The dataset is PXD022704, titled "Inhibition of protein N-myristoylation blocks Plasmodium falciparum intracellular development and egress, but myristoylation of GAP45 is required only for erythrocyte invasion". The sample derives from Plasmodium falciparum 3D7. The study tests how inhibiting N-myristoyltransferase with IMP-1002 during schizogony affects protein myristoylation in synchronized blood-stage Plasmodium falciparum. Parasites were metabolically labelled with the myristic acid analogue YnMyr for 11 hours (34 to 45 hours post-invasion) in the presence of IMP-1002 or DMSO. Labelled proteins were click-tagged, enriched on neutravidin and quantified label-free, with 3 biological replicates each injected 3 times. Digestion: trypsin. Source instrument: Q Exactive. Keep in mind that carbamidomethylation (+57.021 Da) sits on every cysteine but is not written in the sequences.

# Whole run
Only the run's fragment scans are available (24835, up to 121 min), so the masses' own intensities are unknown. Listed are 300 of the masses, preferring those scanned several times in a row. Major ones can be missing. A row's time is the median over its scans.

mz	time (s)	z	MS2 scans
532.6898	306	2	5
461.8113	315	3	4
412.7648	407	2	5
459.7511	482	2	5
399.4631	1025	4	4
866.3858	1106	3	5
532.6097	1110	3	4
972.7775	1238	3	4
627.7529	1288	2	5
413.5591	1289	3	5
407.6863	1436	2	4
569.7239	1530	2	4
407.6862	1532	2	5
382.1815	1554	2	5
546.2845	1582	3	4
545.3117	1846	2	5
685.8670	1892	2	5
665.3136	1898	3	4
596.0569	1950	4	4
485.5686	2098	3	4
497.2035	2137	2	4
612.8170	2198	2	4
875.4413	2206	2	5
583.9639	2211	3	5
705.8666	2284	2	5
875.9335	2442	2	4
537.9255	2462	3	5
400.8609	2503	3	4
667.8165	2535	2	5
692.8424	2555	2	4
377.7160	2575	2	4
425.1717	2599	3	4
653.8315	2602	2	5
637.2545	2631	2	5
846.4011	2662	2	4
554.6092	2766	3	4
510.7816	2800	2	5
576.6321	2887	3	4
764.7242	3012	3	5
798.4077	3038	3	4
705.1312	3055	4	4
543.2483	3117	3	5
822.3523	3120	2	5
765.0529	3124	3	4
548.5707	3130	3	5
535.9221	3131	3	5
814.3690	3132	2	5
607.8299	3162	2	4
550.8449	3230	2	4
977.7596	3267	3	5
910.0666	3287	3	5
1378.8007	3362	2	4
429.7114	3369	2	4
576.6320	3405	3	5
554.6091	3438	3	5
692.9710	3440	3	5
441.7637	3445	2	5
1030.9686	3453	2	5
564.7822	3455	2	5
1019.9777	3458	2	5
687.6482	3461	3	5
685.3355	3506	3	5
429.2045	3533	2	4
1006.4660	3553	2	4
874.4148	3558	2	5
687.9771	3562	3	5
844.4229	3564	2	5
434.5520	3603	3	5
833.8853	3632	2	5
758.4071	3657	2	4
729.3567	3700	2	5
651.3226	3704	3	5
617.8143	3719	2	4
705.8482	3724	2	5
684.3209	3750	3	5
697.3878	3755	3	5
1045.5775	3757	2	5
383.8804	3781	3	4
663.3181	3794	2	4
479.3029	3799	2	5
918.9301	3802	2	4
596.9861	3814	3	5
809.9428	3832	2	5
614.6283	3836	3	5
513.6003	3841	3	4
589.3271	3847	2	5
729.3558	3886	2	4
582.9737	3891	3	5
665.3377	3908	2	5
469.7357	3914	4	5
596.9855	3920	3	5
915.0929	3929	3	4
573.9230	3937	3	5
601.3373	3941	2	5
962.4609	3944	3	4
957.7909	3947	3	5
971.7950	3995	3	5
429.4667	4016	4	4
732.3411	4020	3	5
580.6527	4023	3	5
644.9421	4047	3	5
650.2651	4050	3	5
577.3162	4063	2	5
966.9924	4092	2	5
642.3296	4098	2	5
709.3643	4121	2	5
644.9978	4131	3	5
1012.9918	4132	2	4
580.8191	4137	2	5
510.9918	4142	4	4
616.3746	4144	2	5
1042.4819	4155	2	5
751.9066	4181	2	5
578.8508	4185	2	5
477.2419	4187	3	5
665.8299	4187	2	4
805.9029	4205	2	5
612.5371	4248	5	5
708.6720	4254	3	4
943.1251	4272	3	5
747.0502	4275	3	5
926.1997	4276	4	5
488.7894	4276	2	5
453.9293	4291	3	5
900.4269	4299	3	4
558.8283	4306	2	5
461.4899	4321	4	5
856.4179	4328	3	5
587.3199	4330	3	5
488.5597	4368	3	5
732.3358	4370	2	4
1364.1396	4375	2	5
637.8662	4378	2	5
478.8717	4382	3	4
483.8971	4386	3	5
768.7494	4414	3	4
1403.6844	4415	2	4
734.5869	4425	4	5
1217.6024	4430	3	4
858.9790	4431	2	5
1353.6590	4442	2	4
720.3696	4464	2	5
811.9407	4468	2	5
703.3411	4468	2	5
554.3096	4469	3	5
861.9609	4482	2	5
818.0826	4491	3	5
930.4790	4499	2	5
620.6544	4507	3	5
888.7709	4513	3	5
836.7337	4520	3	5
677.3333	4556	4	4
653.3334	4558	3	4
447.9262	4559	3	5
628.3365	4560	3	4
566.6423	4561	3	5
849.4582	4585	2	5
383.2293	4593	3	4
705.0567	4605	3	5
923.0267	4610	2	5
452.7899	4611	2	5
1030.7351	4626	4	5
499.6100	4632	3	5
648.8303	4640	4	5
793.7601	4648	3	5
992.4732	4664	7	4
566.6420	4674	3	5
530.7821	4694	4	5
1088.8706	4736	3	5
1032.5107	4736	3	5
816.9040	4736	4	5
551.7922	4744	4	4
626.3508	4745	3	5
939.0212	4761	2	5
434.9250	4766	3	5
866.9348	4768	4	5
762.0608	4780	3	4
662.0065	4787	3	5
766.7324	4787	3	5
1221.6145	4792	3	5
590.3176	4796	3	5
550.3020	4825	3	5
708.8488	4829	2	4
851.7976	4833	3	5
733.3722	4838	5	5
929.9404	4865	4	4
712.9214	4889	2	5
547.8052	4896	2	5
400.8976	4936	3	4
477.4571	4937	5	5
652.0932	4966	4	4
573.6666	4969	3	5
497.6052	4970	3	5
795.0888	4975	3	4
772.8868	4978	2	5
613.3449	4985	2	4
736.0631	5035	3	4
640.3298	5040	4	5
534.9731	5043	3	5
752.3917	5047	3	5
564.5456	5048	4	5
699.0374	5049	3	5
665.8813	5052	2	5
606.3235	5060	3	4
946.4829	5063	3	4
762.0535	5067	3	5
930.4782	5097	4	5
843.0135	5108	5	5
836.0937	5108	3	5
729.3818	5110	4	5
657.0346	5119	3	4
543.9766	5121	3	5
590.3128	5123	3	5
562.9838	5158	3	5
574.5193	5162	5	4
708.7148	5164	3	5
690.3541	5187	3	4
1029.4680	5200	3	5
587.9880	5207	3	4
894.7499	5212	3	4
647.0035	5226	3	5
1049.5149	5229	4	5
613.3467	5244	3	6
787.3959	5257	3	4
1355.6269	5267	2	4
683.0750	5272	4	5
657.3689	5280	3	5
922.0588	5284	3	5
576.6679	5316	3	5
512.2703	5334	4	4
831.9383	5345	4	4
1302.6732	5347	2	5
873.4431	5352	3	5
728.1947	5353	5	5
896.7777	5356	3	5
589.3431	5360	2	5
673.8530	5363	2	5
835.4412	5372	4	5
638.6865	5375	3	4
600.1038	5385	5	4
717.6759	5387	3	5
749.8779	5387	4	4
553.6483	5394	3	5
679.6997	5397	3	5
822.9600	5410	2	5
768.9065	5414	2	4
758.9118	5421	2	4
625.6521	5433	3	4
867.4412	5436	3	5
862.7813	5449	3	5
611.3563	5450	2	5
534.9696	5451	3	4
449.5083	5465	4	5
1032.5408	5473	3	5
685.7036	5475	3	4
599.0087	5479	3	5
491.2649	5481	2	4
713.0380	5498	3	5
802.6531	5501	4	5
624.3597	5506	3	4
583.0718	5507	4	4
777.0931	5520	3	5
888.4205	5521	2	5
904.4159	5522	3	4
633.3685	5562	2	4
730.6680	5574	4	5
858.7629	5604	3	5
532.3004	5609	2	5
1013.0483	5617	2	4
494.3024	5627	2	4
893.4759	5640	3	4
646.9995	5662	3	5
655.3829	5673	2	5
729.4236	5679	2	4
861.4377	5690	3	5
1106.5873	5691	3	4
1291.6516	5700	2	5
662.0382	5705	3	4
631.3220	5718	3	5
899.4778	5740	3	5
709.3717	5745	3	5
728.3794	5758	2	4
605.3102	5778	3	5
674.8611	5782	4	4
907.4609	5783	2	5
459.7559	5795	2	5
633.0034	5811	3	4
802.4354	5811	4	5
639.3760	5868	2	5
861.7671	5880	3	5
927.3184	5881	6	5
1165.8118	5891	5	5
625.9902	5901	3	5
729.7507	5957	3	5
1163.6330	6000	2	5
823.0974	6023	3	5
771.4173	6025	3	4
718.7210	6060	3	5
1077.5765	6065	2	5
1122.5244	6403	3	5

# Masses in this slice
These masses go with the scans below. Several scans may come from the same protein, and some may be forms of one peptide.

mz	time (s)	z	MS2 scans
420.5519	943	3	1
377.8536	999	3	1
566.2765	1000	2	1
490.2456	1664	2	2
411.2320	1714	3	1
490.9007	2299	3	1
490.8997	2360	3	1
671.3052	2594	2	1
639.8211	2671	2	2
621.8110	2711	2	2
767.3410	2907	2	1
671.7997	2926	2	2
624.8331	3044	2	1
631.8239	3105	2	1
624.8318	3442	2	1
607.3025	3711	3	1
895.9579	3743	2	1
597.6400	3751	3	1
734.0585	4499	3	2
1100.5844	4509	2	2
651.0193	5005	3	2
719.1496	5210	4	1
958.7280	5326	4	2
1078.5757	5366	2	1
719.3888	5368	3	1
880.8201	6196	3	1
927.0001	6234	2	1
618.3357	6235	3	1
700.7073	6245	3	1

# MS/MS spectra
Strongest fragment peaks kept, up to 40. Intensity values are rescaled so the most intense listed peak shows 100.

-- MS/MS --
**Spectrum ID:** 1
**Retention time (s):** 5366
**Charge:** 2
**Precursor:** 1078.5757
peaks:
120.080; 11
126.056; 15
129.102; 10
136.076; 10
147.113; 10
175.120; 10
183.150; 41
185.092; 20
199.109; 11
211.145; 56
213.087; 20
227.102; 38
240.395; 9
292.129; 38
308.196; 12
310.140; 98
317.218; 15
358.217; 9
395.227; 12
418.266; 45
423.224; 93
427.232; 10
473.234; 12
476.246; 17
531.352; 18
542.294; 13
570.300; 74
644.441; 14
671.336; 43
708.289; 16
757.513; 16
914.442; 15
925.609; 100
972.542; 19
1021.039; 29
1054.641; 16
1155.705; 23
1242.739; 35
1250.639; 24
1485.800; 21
Identified fragments: 925.609 y9, 310.140 b3, 423.224 b4, 570.300 b5, 211.145 int PL, 418.266 y4, 671.336 b6, 183.150 int PL-CO, 292.129 b3-H2O, 227.102 int EP, 1242.739 y12, 1155.705 y11, 1485.800 y14, 213.087 b2, 185.092 a2, 972.542 y18²⁺, 531.352 y5, 757.513 y7, 1054.641 y10, 914.442 b8, 317.218 y3, 644.441 y6, 542.294 a5, 308.196 int PPL, 395.227 a4, 120.080 imm(F), 199.109 int EP-CO, 129.102 y1-H2O, 147.113 y1
Peptide: DPPLFTDQSTEPALLITGIK 99%

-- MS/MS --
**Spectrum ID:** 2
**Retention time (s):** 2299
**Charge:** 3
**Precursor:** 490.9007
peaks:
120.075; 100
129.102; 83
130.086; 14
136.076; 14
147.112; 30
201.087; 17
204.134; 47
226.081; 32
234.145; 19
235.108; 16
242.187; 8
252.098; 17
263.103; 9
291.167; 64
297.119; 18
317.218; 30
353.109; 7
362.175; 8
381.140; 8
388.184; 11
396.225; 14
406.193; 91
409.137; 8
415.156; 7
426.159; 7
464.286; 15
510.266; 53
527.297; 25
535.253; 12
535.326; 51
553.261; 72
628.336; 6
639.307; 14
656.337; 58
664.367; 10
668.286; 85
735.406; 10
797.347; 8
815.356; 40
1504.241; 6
Identified fragments: 406.193 y4, 668.286 y6, 129.102 y1-H2O, 553.261 y5, 291.167 y3, 656.337 b6, 510.266 b5-NH3, 815.356 y7, 147.112 y1, 527.297 b5, 234.145 y2, 235.108 int FD-CO, 396.225 b4-NH3, 130.086 y1-NH3, 639.307 b6-NH3, 535.253 y5-H2O, 388.184 y4-H2O, 263.103 int FD, 797.347 y7-H2O, 242.187 b2, 415.156 int GNNE
Peptide: KIGNNEFDFN[Deamidated]GSK 99%

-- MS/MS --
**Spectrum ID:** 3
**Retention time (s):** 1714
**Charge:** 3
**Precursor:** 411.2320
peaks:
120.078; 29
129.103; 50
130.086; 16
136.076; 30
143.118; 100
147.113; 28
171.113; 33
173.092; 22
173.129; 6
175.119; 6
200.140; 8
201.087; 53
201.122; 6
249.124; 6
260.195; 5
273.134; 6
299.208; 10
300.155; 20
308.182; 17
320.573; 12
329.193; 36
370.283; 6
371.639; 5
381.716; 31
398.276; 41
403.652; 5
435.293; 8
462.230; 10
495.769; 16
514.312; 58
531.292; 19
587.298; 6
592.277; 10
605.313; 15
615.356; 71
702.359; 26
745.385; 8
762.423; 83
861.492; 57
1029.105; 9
Identified fragments: 143.118 a2, 762.423 y7, 615.356 y6, 514.312 y5, 861.492 y8, 201.087 int AE, 329.193 y3, 171.113 b2, 381.716 y7²⁺, 120.078 imm(F), 173.092 int AE-CO, 300.155 int VAE, 531.292 y10²⁺, 308.182 y6²⁺, 495.769 y9²⁺, 249.124 int FT, 175.119 y1
Peptide: AVAEVFTGKPGR 99%

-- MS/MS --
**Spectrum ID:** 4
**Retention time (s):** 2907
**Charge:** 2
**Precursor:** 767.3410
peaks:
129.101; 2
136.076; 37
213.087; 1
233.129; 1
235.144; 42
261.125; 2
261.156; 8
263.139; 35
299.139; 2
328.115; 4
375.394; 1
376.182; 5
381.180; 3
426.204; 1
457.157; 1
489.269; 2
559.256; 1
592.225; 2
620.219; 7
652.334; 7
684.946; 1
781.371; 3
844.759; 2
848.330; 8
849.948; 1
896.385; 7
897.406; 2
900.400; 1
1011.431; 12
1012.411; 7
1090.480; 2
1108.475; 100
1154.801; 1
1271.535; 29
Identified fragments: 1108.475 y10, 235.144 a2, 136.076 imm(Y), 263.139 b2, 1271.535 y11, 1011.431 y9, 261.156 y3, 620.219 int PDDEY, 652.334 y6, 896.385 y8, 376.182 y4, 328.115 int PDD, 781.371 y7, 489.269 y5, 261.125 int YP, 1090.480 y10-H2O, 129.101 y1-H2O, 233.129 int YP-CO, 457.157 int PDDE, 426.204 b3, 213.087 int PD
Peptide: VYYPDDEYIDGGK 99%

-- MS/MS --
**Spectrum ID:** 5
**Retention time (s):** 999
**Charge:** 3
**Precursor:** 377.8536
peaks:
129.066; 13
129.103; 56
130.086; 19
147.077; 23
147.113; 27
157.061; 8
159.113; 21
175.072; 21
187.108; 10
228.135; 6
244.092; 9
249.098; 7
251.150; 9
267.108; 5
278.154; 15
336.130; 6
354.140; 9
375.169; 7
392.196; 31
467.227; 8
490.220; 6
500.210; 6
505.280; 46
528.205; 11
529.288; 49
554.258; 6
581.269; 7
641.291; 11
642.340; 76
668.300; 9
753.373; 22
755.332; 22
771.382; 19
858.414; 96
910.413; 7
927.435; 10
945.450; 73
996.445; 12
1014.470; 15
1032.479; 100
Identified fragments: 1032.479 y9, 858.414 y7, 642.340 y5, 945.450 y8, 129.103 y1-H2O, 505.280 y4, 392.196 y3, 147.113 y1, 147.077 int SS-CO, 753.373 y6-H2O, 159.113 a2, 175.072 int SS, 771.382 y6, 130.086 y1-NH3, 278.154 y2, 1014.470 y9-H2O, 187.108 b2, 927.435 y8-H2O, 251.150 int HL, 354.140 int SEH, 157.061 int SS-H2O, 467.227 int SEHL, 375.169 y3-NH3, 249.098 int EH-H2O, 228.135 int LN, 490.220 b5, 336.130 int SEH-H2O, 267.108 int EH
Peptide: VSSSEHLNMK 99%

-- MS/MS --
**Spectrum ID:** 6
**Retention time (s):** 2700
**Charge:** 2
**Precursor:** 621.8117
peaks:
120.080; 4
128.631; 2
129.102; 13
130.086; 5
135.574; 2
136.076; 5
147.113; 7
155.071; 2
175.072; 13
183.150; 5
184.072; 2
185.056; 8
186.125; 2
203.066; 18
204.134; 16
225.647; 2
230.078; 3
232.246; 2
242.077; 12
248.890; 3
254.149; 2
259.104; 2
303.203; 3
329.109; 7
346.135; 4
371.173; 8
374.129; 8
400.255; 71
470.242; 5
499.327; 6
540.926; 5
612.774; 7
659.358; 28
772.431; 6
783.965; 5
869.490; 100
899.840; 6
Identified fragments: 869.490 y8, 400.255 y4, 659.358 y6, 203.066 b2, 204.134 y2, 175.072 a2, 129.102 y1-H2O, 242.077 b3-H2O, 371.173 int PIC, 185.056 b2-H2O, 374.129 b4, 147.113 y1, 499.327 y5, 772.431 y7, 130.086 y1-NH3, 470.242 int PICV, 346.135 a4, 303.203 y3, 259.104 int SGN, 254.149 int PVG, 186.125 y2-H2O
Peptide: DSGNPICVPVGK 99%

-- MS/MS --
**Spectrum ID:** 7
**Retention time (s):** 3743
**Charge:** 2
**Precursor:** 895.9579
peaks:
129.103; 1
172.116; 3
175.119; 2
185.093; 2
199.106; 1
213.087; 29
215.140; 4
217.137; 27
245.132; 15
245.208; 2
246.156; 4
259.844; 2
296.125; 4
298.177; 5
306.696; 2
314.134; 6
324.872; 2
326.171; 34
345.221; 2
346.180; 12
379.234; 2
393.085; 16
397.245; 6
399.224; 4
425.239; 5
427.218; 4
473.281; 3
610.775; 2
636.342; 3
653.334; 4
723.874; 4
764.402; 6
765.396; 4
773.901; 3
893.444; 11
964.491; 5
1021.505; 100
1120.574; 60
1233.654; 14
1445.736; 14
Identified fragments: 1021.505 y9, 1120.574 y10, 326.171 int PDI, 213.087 int PD, 217.137 a2, 245.132 b2, 1233.654 y11, 1445.736 y13, 346.180 b3, 893.444 y7, 314.134 int TPD, 764.402 y6, 425.239 int PDIV, 964.491 y8, 296.125 int TPD-H2O, 653.334 b6-H2O, 246.156 y2, 765.396 y14-NH3²⁺, 215.140 int LT, 427.218 int LTPD, 773.901 y14²⁺, 636.342 y5, 473.281 y4, 175.119 y1, 345.221 y3, 185.093 int PD-CO, 199.106 int TP
Peptide: MLTPDIVGAEQYQVAR 99%

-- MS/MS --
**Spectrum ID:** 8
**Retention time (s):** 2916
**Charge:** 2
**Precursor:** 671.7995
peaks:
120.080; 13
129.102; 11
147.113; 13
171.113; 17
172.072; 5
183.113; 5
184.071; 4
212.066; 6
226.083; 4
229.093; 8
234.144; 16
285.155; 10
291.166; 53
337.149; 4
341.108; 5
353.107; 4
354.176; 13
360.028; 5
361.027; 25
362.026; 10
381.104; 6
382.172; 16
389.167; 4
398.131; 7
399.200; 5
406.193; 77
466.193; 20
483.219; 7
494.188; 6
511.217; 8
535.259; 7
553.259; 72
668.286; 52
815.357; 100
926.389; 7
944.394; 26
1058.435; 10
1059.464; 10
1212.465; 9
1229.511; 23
Compared with scan 2, the neutral mass is about 128.10 Da lighter. Shared peaks include scan 2's y1, y2, y3, y4, y5, y6 and y7. Shifted by that mass: that scan's b5 to 399.200 (b4 here).
Identified fragments: 815.357 y7, 406.193 y4, 553.259 y5, 291.166 y3, 668.286 y6, 944.394 y8, 1229.511 y11, 171.113 b2, 234.144 y2, 382.172 b4-NH3, 120.080 imm(F), 147.113 y1, 129.102 y1-H2O, 285.155 b3, 1058.435 y9, 1212.465 y11-NH3, 511.217 b5-NH3, 229.093 int NN, 535.259 y5-H2O, 926.389 y8-H2O, 172.072 int GN, 399.200 b4, 389.167 y4-NH3
Peptide: IGNNEFDFN[Deamidated]GSK 99%

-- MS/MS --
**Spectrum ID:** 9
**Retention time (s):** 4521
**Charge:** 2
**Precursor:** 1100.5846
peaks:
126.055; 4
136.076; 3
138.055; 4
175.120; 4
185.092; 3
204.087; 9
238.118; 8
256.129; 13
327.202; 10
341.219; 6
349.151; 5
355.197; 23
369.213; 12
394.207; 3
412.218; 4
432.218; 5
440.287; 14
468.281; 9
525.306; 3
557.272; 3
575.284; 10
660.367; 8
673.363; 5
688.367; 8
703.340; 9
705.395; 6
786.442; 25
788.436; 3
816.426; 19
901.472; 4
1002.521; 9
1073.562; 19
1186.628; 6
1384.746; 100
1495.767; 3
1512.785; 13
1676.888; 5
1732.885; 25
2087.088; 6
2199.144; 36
Identified fragments: 1384.746 y13, 1732.885 y16, 786.442 y7, 355.197 int PSAV, 816.426 b8, 1073.562 y10, 440.287 a5, 256.129 int PSA, 1512.785 y14, 369.213 b4, 575.284 int PSAVGY, 468.281 b5, 1002.521 y9, 238.118 int PSA-H2O, 660.367 a7, 688.367 b7, 341.219 a4, 1186.628 y11, 2087.088 y20, 349.151 int GYQ, 673.363 y6, 432.218 y3, 175.120 y1, 412.218 int PSAVG, 901.472 y8, 136.076 imm(Y), 1495.767 y14-NH3, 185.092 int PS, 525.306 b6
Peptide: IPSAVGYQPTLATDLGALQER 99%

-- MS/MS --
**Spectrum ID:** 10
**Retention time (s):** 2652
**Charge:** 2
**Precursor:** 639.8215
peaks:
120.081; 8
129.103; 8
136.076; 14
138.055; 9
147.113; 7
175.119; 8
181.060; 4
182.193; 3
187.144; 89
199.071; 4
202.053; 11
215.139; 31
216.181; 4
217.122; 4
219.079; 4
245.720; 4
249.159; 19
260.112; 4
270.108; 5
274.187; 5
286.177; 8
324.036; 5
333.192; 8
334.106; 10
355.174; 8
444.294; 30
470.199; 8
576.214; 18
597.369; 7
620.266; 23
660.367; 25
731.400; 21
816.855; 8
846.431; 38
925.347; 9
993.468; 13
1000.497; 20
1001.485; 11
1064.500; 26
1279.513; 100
Identified fragments: 187.144 a2, 846.431 y8, 215.139 b2, 444.294 y4, 1064.500 y10, 660.367 y6, 731.400 y7, 993.468 y9, 334.106 int AM[Oxidation]D, 286.177 b3, 175.119 y1, 274.187 y2, 219.079 int AM[Oxidation]
Peptide: TIAM[Oxidation]DATDGLVR 98%

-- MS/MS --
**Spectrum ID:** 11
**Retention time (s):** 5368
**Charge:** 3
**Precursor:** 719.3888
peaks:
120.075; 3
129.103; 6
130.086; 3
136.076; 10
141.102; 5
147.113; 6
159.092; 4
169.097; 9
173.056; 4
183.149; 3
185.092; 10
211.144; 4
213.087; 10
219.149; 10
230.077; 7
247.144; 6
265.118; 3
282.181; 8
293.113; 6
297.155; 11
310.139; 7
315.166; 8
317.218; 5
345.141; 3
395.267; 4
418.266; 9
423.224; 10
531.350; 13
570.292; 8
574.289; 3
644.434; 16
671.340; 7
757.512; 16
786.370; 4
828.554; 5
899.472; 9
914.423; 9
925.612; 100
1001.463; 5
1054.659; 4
The same neutral mass as scan 1, in a different charge state and at about the same time. Recurring here: scan 1's y1, y3, y4, y5, y6, y7, y9 and y10.
Identified fragments: 925.612 y9, 757.512 y7, 644.434 y6, 531.350 y5, 213.087 b2, 423.224 b4, 185.092 a2, 169.097 int PA, 418.266 y4, 914.423 b8, 570.292 b5, 282.181 int PAL, 671.340 b6, 310.139 b3, 129.103 y1-H2O, 147.113 y1, 141.102 int PA-CO, 1001.463 b9, 828.554 y8, 317.218 y3, 786.370 b7, 1054.659 y10, 211.144 int PL, 395.267 int PALL, 574.289 int PLFTD, 130.086 y1-NH3, 183.149 int PL-CO, 345.141 int TDQ
Peptide: DPPLFTDQSTEPALLITGIK 99%

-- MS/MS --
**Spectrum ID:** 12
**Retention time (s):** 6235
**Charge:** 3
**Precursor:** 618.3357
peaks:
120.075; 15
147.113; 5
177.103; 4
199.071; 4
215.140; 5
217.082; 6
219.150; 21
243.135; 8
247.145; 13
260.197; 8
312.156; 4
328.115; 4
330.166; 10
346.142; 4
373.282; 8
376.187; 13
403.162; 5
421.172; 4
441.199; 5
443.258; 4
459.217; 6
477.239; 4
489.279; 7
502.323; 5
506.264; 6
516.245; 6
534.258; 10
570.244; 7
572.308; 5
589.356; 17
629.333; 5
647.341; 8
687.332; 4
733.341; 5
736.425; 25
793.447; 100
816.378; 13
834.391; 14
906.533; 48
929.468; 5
Identified fragments: 793.447 y7, 906.533 y8, 736.425 y6, 219.150 a2, 589.356 y5, 834.391 b7, 376.187 b3, 816.378 b7-H2O, 247.145 b2, 330.166 int DTI, 243.135 int EL, 373.282 y3, 260.197 y2, 217.082 int DT, 147.113 y1, 215.140 int TI, 929.468 b8-H2O, 733.341 b6, 502.323 y4, 312.156 int DTI-H2O, 199.071 int DT-H2O, 421.172 int GFSE, 477.239 int FSEL
Peptide: FVELEDTIIGFSELLK 99%

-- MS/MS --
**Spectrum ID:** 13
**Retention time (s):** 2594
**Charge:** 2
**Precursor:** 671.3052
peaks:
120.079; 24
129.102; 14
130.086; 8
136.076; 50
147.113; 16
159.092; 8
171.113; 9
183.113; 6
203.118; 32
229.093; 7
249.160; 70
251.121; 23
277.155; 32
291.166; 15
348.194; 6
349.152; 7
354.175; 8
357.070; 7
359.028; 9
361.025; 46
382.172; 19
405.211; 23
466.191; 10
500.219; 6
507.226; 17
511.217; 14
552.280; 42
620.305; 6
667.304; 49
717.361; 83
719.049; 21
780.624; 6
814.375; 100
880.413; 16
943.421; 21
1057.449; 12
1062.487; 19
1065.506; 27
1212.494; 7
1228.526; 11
Compared with scan 8, this peptide measures about 0.99 Da lighter. Recurring here: scan 8's b2, y1 and y3. Shifted by that mass: that scan's y4 to 405.211, y5 to 552.280, y6 to 667.304, y7 to 814.375, y8 to 943.421.
Identified fragments: 814.375 y7, 667.304 y6, 552.280 y5, 120.079 imm(F), 405.211 y4, 943.421 y8, 382.172 b4-NH3, 147.113 y1, 291.166 y3, 129.102 y1-H2O, 511.217 b5-NH3, 1057.449 y9, 1228.526 y11, 171.113 b2, 130.086 y1-NH3, 229.093 int NN
Peptide: IGNNEFDFNGSK 99%

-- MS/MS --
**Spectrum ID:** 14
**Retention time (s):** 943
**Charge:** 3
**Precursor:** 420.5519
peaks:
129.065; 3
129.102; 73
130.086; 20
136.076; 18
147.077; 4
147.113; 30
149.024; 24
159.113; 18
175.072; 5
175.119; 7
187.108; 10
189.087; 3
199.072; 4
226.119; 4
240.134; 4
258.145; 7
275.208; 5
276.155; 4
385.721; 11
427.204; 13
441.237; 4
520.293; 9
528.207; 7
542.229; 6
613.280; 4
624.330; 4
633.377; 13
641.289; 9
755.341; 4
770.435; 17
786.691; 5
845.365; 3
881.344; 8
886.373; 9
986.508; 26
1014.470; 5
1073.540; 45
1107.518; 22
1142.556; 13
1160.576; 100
Against scan 5, the neutral mass is about 128.09 Da heavier. Recurring here: that scan's b2 and y1. Moved by the same mass: that scan's y3 to 520.293 (y4 here), y4 to 633.377 (y5 here), y5 to 770.435 (y6 here), y7 to 986.508 (y8 here), y8 to 1073.540 (y9 here).
Identified fragments: 1160.576 y10, 129.102 y1-H2O, 1073.540 y9, 147.113 y1, 986.508 y8, 130.086 y1-NH3, 159.113 a2, 770.435 y6, 1142.556 y10-H2O, 633.377 y5, 385.721 y6²⁺, 187.108 b2, 520.293 y4, 175.072 int SS, 275.208 y2, 147.077 int SS-CO, 441.237 y7-H2O²⁺
Peptide: VSSSEHLNMKK 99%

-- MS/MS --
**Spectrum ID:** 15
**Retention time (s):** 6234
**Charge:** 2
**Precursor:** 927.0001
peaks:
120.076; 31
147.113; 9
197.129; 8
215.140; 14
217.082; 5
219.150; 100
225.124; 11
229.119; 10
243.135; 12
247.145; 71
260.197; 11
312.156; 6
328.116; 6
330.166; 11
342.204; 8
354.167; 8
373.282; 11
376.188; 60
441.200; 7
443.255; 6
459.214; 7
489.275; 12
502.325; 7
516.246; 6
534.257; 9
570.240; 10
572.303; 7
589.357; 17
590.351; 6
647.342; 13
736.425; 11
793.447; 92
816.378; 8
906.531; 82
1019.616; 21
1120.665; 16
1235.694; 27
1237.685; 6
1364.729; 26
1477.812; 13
The same neutral mass as scan 12, at another charge and at about the same time. The peaks in common include that scan's y1, y2, y3, y4, y5, y6, y7 and y8.
Identified fragments: 219.150 a2, 793.447 y7, 906.531 y8, 247.145 b2, 376.188 b3, 1235.694 y11, 1364.729 y12, 1019.616 y9, 589.357 y5, 1120.665 y10, 215.140 int TI, 1477.812 y13, 243.135 int EL, 489.275 b4, 330.166 int DTI, 736.425 y6, 373.282 y3, 260.197 y2, 225.124 int EL-H2O, 229.119 int VE, 147.113 y1, 197.129 int TI-H2O, 342.204 int VEL, 816.378 b7-H2O, 502.325 y4, 312.156 int DTI-H2O, 217.082 int DT
Peptide: FVELEDTIIGFSELLK 99%

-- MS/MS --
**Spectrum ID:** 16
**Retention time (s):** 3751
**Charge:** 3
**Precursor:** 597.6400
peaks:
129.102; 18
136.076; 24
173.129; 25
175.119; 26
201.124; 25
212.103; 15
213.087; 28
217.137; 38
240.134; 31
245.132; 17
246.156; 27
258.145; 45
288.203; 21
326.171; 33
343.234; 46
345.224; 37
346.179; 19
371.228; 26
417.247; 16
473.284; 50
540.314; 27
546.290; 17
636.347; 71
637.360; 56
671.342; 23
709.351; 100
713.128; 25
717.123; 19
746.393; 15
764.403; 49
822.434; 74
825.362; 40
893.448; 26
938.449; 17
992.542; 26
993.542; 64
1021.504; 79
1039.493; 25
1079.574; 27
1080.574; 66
Same neutral mass as scan 7, in a different charge state and at about the same time. Shared peaks include that scan's y1, y2, y3, y4, y5, y6, y7 and y9.
Identified fragments: 1021.504 y9, 636.347 y5, 473.284 y4, 764.403 y6, 217.137 a2, 345.224 y3, 326.171 int PDI, 246.156 y2, 893.448 y7, 175.119 y1, 136.076 imm(Y), 671.342 b6, 346.179 b3, 245.132 b2
Peptide: MLTPDIVGAEQYQVAR 99%
Likely also present: ISGLIYEEIR (2+), giving 201.124 b2, 258.145 b3, 288.203 y2, 371.228 b4, 417.247 y3, 546.290 y4, 709.351 y5, 822.434 y6, 992.542 y8, 1079.574 y9

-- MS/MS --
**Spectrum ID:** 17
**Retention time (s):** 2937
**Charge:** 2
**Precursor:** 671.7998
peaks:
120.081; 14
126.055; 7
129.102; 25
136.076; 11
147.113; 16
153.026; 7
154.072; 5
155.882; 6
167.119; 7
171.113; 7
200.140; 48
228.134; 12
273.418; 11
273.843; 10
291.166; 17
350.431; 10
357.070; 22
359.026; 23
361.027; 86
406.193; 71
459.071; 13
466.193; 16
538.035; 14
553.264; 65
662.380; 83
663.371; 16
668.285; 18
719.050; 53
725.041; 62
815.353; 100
The same precursor as scan 8 and at about the same time. Recurring here: scan 8's b2, y1, y3, y4, y5, y6 and y7.
Identified fragments: 815.353 y7, 406.193 y4, 553.264 y5, 129.102 y1-H2O, 668.285 y6, 291.166 y3, 147.113 y1, 120.081 imm(F), 171.113 b2
Peptide: IGNNEFDFN[Deamidated]GSK 98%

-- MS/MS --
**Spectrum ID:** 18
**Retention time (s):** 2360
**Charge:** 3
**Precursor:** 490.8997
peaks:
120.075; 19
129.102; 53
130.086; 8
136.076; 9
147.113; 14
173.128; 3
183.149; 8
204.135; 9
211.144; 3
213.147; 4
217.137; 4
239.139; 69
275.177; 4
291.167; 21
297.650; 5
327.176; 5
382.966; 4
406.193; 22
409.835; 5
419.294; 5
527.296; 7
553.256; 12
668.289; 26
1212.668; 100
The same precursor as scan 2. Shared peaks include scan 2's b5, y1, y3, y4, y5 and y6.
Identified fragments: 129.102 y1-H2O, 668.289 y6, 406.193 y4, 291.167 y3, 147.113 y1, 553.256 y5, 130.086 y1-NH3, 527.296 b5
Peptide: KIGNNEFDFN[Deamidated]GSK 99%

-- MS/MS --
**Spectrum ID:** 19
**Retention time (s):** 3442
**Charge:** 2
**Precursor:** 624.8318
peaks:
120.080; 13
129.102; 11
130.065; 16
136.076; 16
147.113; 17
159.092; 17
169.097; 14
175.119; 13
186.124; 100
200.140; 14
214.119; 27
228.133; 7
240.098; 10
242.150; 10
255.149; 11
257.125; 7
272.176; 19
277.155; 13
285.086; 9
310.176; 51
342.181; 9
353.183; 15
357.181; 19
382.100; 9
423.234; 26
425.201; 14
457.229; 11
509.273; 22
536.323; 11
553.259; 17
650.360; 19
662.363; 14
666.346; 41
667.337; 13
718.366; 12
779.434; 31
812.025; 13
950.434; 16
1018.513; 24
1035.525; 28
Identified fragments: 186.124 a2, 310.176 y2, 666.346 y5, 779.434 y6, 214.119 b2, 1018.513 y8-NH3, 509.273 y8-H2O²⁺, 147.113 y1, 553.259 y4, 136.076 imm(Y), 200.140 int VQ-CO, 425.201 y3, 129.102 y1-H2O, 242.150 int QI, 342.181 b3, 257.125 int QQ, 228.133 int VQ
Peptide: NVQQILQDYK 99%

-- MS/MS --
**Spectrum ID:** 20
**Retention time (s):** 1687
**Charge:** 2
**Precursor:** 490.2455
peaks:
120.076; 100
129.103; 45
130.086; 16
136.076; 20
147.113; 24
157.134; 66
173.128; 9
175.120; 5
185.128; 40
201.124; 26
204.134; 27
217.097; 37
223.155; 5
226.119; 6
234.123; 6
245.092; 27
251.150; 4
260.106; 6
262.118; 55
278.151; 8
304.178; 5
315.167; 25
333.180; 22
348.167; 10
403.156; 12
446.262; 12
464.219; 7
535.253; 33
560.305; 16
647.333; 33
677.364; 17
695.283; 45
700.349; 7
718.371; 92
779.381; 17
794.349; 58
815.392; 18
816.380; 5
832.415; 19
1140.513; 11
Identified fragments: 718.371 y7, 262.118 b2, 129.103 y1-H2O, 647.333 y6, 245.092 b2-NH3, 204.134 y2, 315.167 y3-H2O, 147.113 y1, 333.180 y3, 832.415 y8, 815.392 y8-NH3, 560.305 y5, 130.086 y1-NH3, 403.156 b4-NH3, 446.262 y4, 234.123 a2
Peptide: FNASNIEGK 99%

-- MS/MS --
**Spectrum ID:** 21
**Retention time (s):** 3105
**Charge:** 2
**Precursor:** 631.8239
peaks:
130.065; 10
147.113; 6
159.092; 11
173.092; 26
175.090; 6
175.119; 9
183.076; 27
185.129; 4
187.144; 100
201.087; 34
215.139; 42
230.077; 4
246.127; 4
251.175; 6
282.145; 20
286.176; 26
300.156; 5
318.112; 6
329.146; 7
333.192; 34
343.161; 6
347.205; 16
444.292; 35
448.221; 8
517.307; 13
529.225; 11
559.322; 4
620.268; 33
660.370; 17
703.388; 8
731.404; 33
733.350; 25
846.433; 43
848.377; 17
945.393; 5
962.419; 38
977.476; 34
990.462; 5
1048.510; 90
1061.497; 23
Compared with scan 10, this peptide measures about 16.00 Da lighter. The peaks in common include scan 10's b2, b3, y1, y4, y6, y7 and y8. Moved by the same mass: scan 10's y9 to 977.476, y10 to 1048.510.
Identified fragments: 187.144 a2, 1048.510 y10, 846.433 y8, 215.139 b2, 444.292 y4, 977.476 y9, 731.404 y7, 286.176 b3, 173.092 int AT, 660.370 y6, 175.119 y1, 318.112 int AMD, 185.129 int IA, 559.322 y5
Peptide: TIAMDATDGLVR 99%

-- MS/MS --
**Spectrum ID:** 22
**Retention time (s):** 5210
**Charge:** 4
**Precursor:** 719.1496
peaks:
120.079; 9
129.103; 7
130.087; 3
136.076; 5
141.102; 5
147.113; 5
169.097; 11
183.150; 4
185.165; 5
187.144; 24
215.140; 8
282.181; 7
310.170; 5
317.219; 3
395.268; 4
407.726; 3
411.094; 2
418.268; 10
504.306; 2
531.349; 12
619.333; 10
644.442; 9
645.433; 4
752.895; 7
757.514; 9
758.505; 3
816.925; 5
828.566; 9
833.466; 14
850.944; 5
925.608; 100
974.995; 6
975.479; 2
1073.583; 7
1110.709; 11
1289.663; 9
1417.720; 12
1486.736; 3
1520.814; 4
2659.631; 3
Against scan 11, this peptide measures about 717.42 Da heavier. The peaks in common include that scan's y1, y3, y4, y5, y6, y7, y8 and y9.
Identified fragments: 925.608 y9, 187.144 a2, 833.466 b7, 531.349 y5, 169.097 int PA, 418.268 y4, 619.333 int PIHRD, 828.566 y8, 757.514 y7, 644.442 y6, 120.079 imm(F), 215.140 b2, 282.181 int PAL, 129.103 y1-H2O, 974.995 b17²⁺, 850.944 b15-H2O²⁺, 141.102 int PA-CO, 147.113 y1, 395.268 int PALL, 130.087 y1-NH3, 317.219 y3, 504.306 int PIHR
Peptide: TLPIHRDPPLFTDQSTEPALLITGIK 90%

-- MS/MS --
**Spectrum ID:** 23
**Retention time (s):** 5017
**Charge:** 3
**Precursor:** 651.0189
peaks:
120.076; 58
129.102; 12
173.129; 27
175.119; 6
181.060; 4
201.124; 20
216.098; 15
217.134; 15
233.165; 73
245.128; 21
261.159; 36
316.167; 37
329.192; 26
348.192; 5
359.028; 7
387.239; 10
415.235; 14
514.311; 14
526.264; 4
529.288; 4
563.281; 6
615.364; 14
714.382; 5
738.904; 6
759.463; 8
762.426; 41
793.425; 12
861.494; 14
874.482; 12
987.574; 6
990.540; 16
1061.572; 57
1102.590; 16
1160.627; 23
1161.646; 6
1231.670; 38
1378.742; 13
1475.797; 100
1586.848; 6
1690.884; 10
Relative to scan 3, the neutral mass is about 719.36 Da heavier. Recurring here: scan 3's y1, y3, y5, y6, y7 and y8.
Identified fragments: 1475.797 y14, 233.165 a2, 1061.572 y10, 762.426 y7, 1231.670 y12, 316.167 int PFA, 261.159 b2, 173.129 int LS-CO, 329.192 y3, 1160.627 y11, 245.128 int PF, 201.124 int LS, 990.540 y9, 217.134 int PF-CO, 216.098 int SQ, 861.494 y8, 514.311 y5, 415.235 int PFAV, 615.364 y6, 1378.742 y13, 793.425 y15-H2O²⁺, 1690.884 y16, 1586.848 y15-NH3, 175.119 y1, 348.192 b3
Peptide: FLSQPFAVAEVFTGKPGR 99%

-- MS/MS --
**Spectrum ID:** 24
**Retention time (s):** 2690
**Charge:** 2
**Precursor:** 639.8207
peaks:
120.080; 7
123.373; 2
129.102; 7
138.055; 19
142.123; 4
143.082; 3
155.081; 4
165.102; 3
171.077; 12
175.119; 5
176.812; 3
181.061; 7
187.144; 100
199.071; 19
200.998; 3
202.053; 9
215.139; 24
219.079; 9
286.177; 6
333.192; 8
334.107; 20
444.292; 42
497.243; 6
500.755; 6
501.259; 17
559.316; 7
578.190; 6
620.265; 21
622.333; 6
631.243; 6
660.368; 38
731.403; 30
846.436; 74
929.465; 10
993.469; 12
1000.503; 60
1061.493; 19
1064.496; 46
The same precursor as scan 10. The peaks in common include scan 10's b3, y1, y4, y6, y7, y8, y9 and y10.
Identified fragments: 187.144 a2, 846.436 y8, 1000.503 y10-CH4SO, 1064.496 y10, 444.292 y4, 660.368 y6, 731.403 y7, 215.139 b2, 334.107 int AM[Oxidation]D, 993.469 y9, 929.465 y9-CH4SO, 219.079 int AM[Oxidation], 559.316 y5, 286.177 b3, 497.243 y9²⁺, 175.119 y1
Peptide: TIAM[Oxidation]DATDGLVR 99%

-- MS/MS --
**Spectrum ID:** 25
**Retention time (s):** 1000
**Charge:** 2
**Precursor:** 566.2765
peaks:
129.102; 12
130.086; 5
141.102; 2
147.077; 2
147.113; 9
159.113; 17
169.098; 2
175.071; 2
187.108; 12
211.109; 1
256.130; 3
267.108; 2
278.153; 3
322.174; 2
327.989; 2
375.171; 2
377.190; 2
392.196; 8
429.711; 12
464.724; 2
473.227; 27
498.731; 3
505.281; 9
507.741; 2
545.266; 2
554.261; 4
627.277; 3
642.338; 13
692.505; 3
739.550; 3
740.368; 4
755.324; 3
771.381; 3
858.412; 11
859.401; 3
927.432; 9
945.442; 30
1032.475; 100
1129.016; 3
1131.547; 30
The same neutral mass as scan 5, at another charge and at about the same time. The peaks in common include scan 5's y2, y3, y4, y5, y6, y7, y8 and y9.
Identified fragments: 1032.475 y9, 1131.547 parent, 945.442 y8, 473.227 y8²⁺, 159.113 a2, 642.338 y5, 129.102 y1-H2O, 429.711 y7²⁺, 187.108 b2, 858.412 y7, 147.113 y1, 927.432 y8-H2O, 505.281 y4, 392.196 y3, 130.086 y1-NH3, 278.153 y2, 256.130 b3-H2O, 771.381 y6, 627.277 b6, 375.171 y3-NH3, 507.741 y9-H2O²⁺, 147.077 int SS-CO, 169.098 b2-H2O, 377.190 y6-H2O²⁺, 175.071 int SS, 267.108 int EH
Peptide: VSSSEHLNMK 99%

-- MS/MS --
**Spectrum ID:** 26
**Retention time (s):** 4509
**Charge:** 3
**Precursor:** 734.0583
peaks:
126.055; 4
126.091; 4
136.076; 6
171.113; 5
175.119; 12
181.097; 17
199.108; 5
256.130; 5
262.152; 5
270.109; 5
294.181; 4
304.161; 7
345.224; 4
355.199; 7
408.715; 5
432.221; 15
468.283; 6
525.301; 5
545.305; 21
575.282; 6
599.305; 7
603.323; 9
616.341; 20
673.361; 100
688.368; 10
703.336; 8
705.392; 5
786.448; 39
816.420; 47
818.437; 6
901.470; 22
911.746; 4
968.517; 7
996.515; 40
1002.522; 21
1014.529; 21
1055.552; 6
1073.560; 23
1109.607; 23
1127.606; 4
Same neutral mass as scan 9, at another charge and at about the same time. Shared peaks include scan 9's b8, y1, y3, y6, y7, y8, y9 and y10.
Identified fragments: 673.361 y6, 816.420 b8, 996.515 b10-H2O, 786.448 y7, 1073.560 y10, 1109.607 b11-H2O, 901.470 y8, 545.305 y4, 1002.522 y9, 1014.529 b10, 616.341 y5, 181.097 int PT-H2O, 432.221 y3, 175.119 y1, 688.368 b7, 304.161 y2, 355.199 int PSAV, 599.305 int PTLATD, 468.283 b5, 136.076 imm(Y), 575.282 int PSAVGY, 1055.552 y10-H2O, 256.130 int PSA, 525.301 b6, 171.113 int AV, 199.108 int PT, 1127.606 b11
Peptide: IPSAVGYQPTLATDLGALQER 98%

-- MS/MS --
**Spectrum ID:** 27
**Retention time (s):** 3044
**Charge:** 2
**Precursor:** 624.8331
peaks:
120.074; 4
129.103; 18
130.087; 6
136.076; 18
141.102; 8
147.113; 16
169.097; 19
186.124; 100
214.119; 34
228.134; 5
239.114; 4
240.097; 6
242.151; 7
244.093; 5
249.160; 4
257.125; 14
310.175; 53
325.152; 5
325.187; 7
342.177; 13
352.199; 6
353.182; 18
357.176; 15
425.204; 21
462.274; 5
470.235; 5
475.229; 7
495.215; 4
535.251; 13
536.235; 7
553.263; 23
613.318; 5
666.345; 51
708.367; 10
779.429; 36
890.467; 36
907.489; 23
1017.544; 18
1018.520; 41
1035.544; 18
The same precursor as scan 19, but 7 min earlier. Recurring here: scan 19's b2, b3, y1, y2, y3, y4, y5 and y6.
Identified fragments: 186.124 a2, 310.175 y2, 666.345 y5, 1018.520 y8-NH3, 890.467 y7-NH3, 779.429 y6, 214.119 b2, 907.489 y7, 553.263 y4, 425.204 y3, 136.076 imm(Y), 1017.544 y8-H2O, 129.103 y1-H2O, 1035.544 y8, 147.113 y1, 357.176 int LQD, 257.125 int QQ, 342.177 b3, 535.251 y4-H2O, 536.235 y4-NH3, 242.151 int QI, 130.087 y1-NH3, 244.093 int QD, 325.152 b3-NH3, 228.134 int VQ, 470.235 b4
Peptide: NVQQILQDYK 99%

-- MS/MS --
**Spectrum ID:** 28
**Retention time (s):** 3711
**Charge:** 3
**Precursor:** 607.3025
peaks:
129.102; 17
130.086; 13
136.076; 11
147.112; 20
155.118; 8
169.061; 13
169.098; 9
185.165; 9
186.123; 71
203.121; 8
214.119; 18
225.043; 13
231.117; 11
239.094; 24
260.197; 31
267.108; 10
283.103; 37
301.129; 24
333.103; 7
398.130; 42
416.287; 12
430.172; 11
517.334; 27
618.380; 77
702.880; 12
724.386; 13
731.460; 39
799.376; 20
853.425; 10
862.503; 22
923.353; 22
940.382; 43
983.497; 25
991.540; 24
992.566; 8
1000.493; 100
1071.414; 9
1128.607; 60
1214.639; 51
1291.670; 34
Identified fragments: 618.380 y6, 1128.607 y10, 940.382 b8-H2O, 398.130 b4-H2O, 731.460 y7, 283.103 b3-H2O, 1291.670 y11, 260.197 y2, 517.334 y5, 991.540 y9, 301.129 int YH, 862.503 y8, 147.112 y1, 129.102 y1-H2O, 169.061 b2-H2O, 130.086 y1-NH3, 702.880 y12²⁺, 416.287 y4, 136.076 imm(Y), 430.172 int YHE, 267.108 int HE, 1071.414 b9-H2O
Peptide: EGNDLYHEMITTGVIK 99%

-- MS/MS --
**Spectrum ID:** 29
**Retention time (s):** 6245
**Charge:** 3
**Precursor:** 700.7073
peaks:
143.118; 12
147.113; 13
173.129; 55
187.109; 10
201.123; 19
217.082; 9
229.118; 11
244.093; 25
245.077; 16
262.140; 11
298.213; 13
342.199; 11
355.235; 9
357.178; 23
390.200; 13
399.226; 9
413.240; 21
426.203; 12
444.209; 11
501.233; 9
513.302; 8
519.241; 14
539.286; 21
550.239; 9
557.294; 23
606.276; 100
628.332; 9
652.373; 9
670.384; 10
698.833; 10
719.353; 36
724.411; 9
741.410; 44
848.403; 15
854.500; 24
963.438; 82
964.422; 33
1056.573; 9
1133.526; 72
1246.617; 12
Identified fragments: 606.276 y5, 963.438 y8, 1133.526 y10, 173.129 a2, 741.410 b7, 719.353 y6, 244.093 int QD, 854.500 b8, 357.178 int LQD, 557.294 b5, 539.286 b5-H2O, 413.240 int DIIA, 201.123 b2, 245.077 int DE, 848.403 y7, 519.241 y4, 147.113 y1, 390.200 y3, 298.213 int IIA, 1246.617 y11, 426.203 b4-H2O, 262.140 y2, 444.209 b4, 229.118 int DI, 670.384 b6, 501.233 y4-H2O, 355.235 int AILG, 399.226 int LGID, 217.082 int SE, 652.373 b6-H2O
Peptide: SLQDIIAILGIDELSEQDK 99%

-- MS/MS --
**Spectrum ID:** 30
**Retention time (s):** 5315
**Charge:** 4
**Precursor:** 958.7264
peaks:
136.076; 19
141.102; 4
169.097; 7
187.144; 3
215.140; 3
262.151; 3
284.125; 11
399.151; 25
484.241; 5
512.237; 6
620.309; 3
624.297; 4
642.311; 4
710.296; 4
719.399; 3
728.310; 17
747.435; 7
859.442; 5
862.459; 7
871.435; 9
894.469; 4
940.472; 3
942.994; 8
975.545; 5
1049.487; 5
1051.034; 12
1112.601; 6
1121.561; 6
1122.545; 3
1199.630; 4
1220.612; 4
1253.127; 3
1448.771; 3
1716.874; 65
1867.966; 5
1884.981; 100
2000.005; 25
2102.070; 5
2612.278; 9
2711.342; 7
Identified fragments: 1884.981 y18, 1716.874 y16, 399.151 int PADD, 2000.005 y19, 136.076 imm(Y), 1051.034 y20²⁺, 284.125 int PAD, 871.435 y25³⁺, 2612.278 y25, 942.994 y18²⁺, 2711.342 y26, 747.435 y7, 169.097 int PA, 862.459 y8, 1112.601 y10, 512.237 int PADDL, 975.545 y9, 1867.966 y18-NH3, 894.469 y17²⁺, 642.311 b7-H2O, 1199.630 y11, 141.102 int PA-CO, 1220.612 b12, 262.151 y2, 187.144 int IT-CO, 940.472 b10-H2O, 215.140 int IT
Peptide: N[Deamidated]GSITSVQAVYVPADDLTDPAPATTFSHLDATTVLSR 80%

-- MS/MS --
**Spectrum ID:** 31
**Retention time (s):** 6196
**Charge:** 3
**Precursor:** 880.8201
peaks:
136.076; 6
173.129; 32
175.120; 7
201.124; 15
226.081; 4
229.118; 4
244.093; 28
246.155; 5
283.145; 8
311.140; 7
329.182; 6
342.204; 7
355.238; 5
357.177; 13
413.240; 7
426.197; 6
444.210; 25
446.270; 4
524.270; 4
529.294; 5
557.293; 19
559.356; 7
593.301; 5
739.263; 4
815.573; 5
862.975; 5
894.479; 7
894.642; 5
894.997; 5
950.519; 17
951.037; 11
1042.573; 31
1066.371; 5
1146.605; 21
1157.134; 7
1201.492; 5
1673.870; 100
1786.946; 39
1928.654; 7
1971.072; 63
Relative to scan 29, the neutral mass is about 540.34 Da heavier. Shared peaks include scan 29's b2, b4 and b5. Shifted by that mass: that scan's y5 to 1146.605 (y10 here), y10 to 1673.870 (y15 here), y11 to 1786.946 (y16 here).
Identified fragments: 1673.870 y15, 1971.072 y18, 1786.946 y16, 173.129 a2, 1042.573 y19²⁺, 244.093 int QD, 444.210 b4, 1146.605 y10, 557.293 b5, 950.519 y17²⁺, 201.124 b2, 357.177 int LQD, 413.240 int DIIA, 175.120 y1, 342.204 int DII, 559.356 y5, 329.182 b3, 426.197 b4-H2O, 246.155 y2, 529.294 a5, 229.118 int DI, 446.270 y4
Peptide: SLQDIIAILGIDELSEQDKLTVAR 99%

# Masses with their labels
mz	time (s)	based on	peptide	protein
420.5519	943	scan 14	VSSSEHLNMKK	ATP synthase subunit beta (Q8I0V2)
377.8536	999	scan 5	VSSSEHLNMK	ATP synthase subunit beta (Q8I0V2)
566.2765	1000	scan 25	VSSSEHLNMK	ATP synthase subunit beta (Q8I0V2)
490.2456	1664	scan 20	FNASNIEGK	NADH-cytochrome b5 reductase, putative (Q8ID33)
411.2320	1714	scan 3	AVAEVFTGKPGR	ATP synthase subunit beta (Q8I0V2)
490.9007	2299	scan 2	KIGNNEFDFN[Deamidated]GSK	ATP synthase subunit beta (Q8I0V2)
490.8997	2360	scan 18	KIGNNEFDFN[Deamidated]GSK	ATP synthase subunit beta (Q8I0V2)
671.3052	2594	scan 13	IGNNEFDFNGSK	ATP synthase subunit beta (Q8I0V2)
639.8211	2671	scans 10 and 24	TIAM[Oxidation]DATDGLVR	ATP synthase subunit beta (Q8I0V2)
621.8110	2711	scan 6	DSGNPICVPVGK	ATP synthase subunit beta (Q8I0V2)
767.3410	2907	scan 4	VYYPDDEYIDGGK	NADH-cytochrome b5 reductase, putative (Q8ID33)
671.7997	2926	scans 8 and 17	IGNNEFDFN[Deamidated]GSK	ATP synthase subunit beta (Q8I0V2)
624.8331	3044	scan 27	NVQQILQDYK	ATP synthase subunit beta (Q8I0V2)
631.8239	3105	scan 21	TIAMDATDGLVR	ATP synthase subunit beta (Q8I0V2)
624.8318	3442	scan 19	NVQQILQDYK	ATP synthase subunit beta (Q8I0V2)
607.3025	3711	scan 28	EGNDLYHEMITTGVIK	ATP synthase subunit beta (Q8I0V2)
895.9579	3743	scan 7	MLTPDIVGAEQYQVAR	ATP synthase subunit beta (Q8I0V2)
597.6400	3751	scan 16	MLTPDIVGAEQYQVAR	ATP synthase subunit beta (Q8I0V2)
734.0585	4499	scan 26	IPSAVGYQPTLATDLGALQER	ATP synthase subunit beta (Q8I0V2)
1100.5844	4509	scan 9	IPSAVGYQPTLATDLGALQER	ATP synthase subunit beta (Q8I0V2)
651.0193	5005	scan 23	FLSQPFAVAEVFTGKPGR	ATP synthase subunit beta (Q8I0V2)
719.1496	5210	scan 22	TLPIHRDPPLFTDQSTEPALLITGIK	ATP synthase subunit beta (Q8I0V2)
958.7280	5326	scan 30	N[Deamidated]GSITSVQAVYVPADDLTDPAPATTFSHLDATTVLSR (uncertain)	ATP synthase subunit beta (Q8I0V2), if the peptide is right
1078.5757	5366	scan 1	DPPLFTDQSTEPALLITGIK	ATP synthase subunit beta (Q8I0V2)
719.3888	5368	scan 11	DPPLFTDQSTEPALLITGIK	ATP synthase subunit beta (Q8I0V2)
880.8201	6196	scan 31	SLQDIIAILGIDELSEQDKLTVAR	ATP synthase subunit beta (Q8I0V2)
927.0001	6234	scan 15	FVELEDTIIGFSELLK	ATP synthase subunit beta (Q8I0V2)
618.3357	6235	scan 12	FVELEDTIIGFSELLK	ATP synthase subunit beta (Q8I0V2)
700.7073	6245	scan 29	SLQDIIAILGIDELSEQDK	ATP synthase subunit beta (Q8I0V2)

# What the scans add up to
- Scans 1, 2, 3, 5, 6, 7, 8, 9, 10, 11, 12, 13, 14, 15, 16, 17, 18, 19, 21, 22, 23, 24, 25, 26, 27, 28, 29 and 31: 17 peptides of ATP synthase subunit beta (PF3D7_1235700, Q8I0V2). These scans cover residues 32-42, 109-120, 126-137, 162-187, 241-256, 259-271, 332-352, 414-463 and 470-503 of its 535 residues. Scan 30 may belong here too.
- Scans 4 and 20: 2 peptides of NADH-cytochrome b5 reductase, putative (PF3D7_1367500, Q8ID33). These scans cover residues 118-126 and 166-178 of its 362 residues.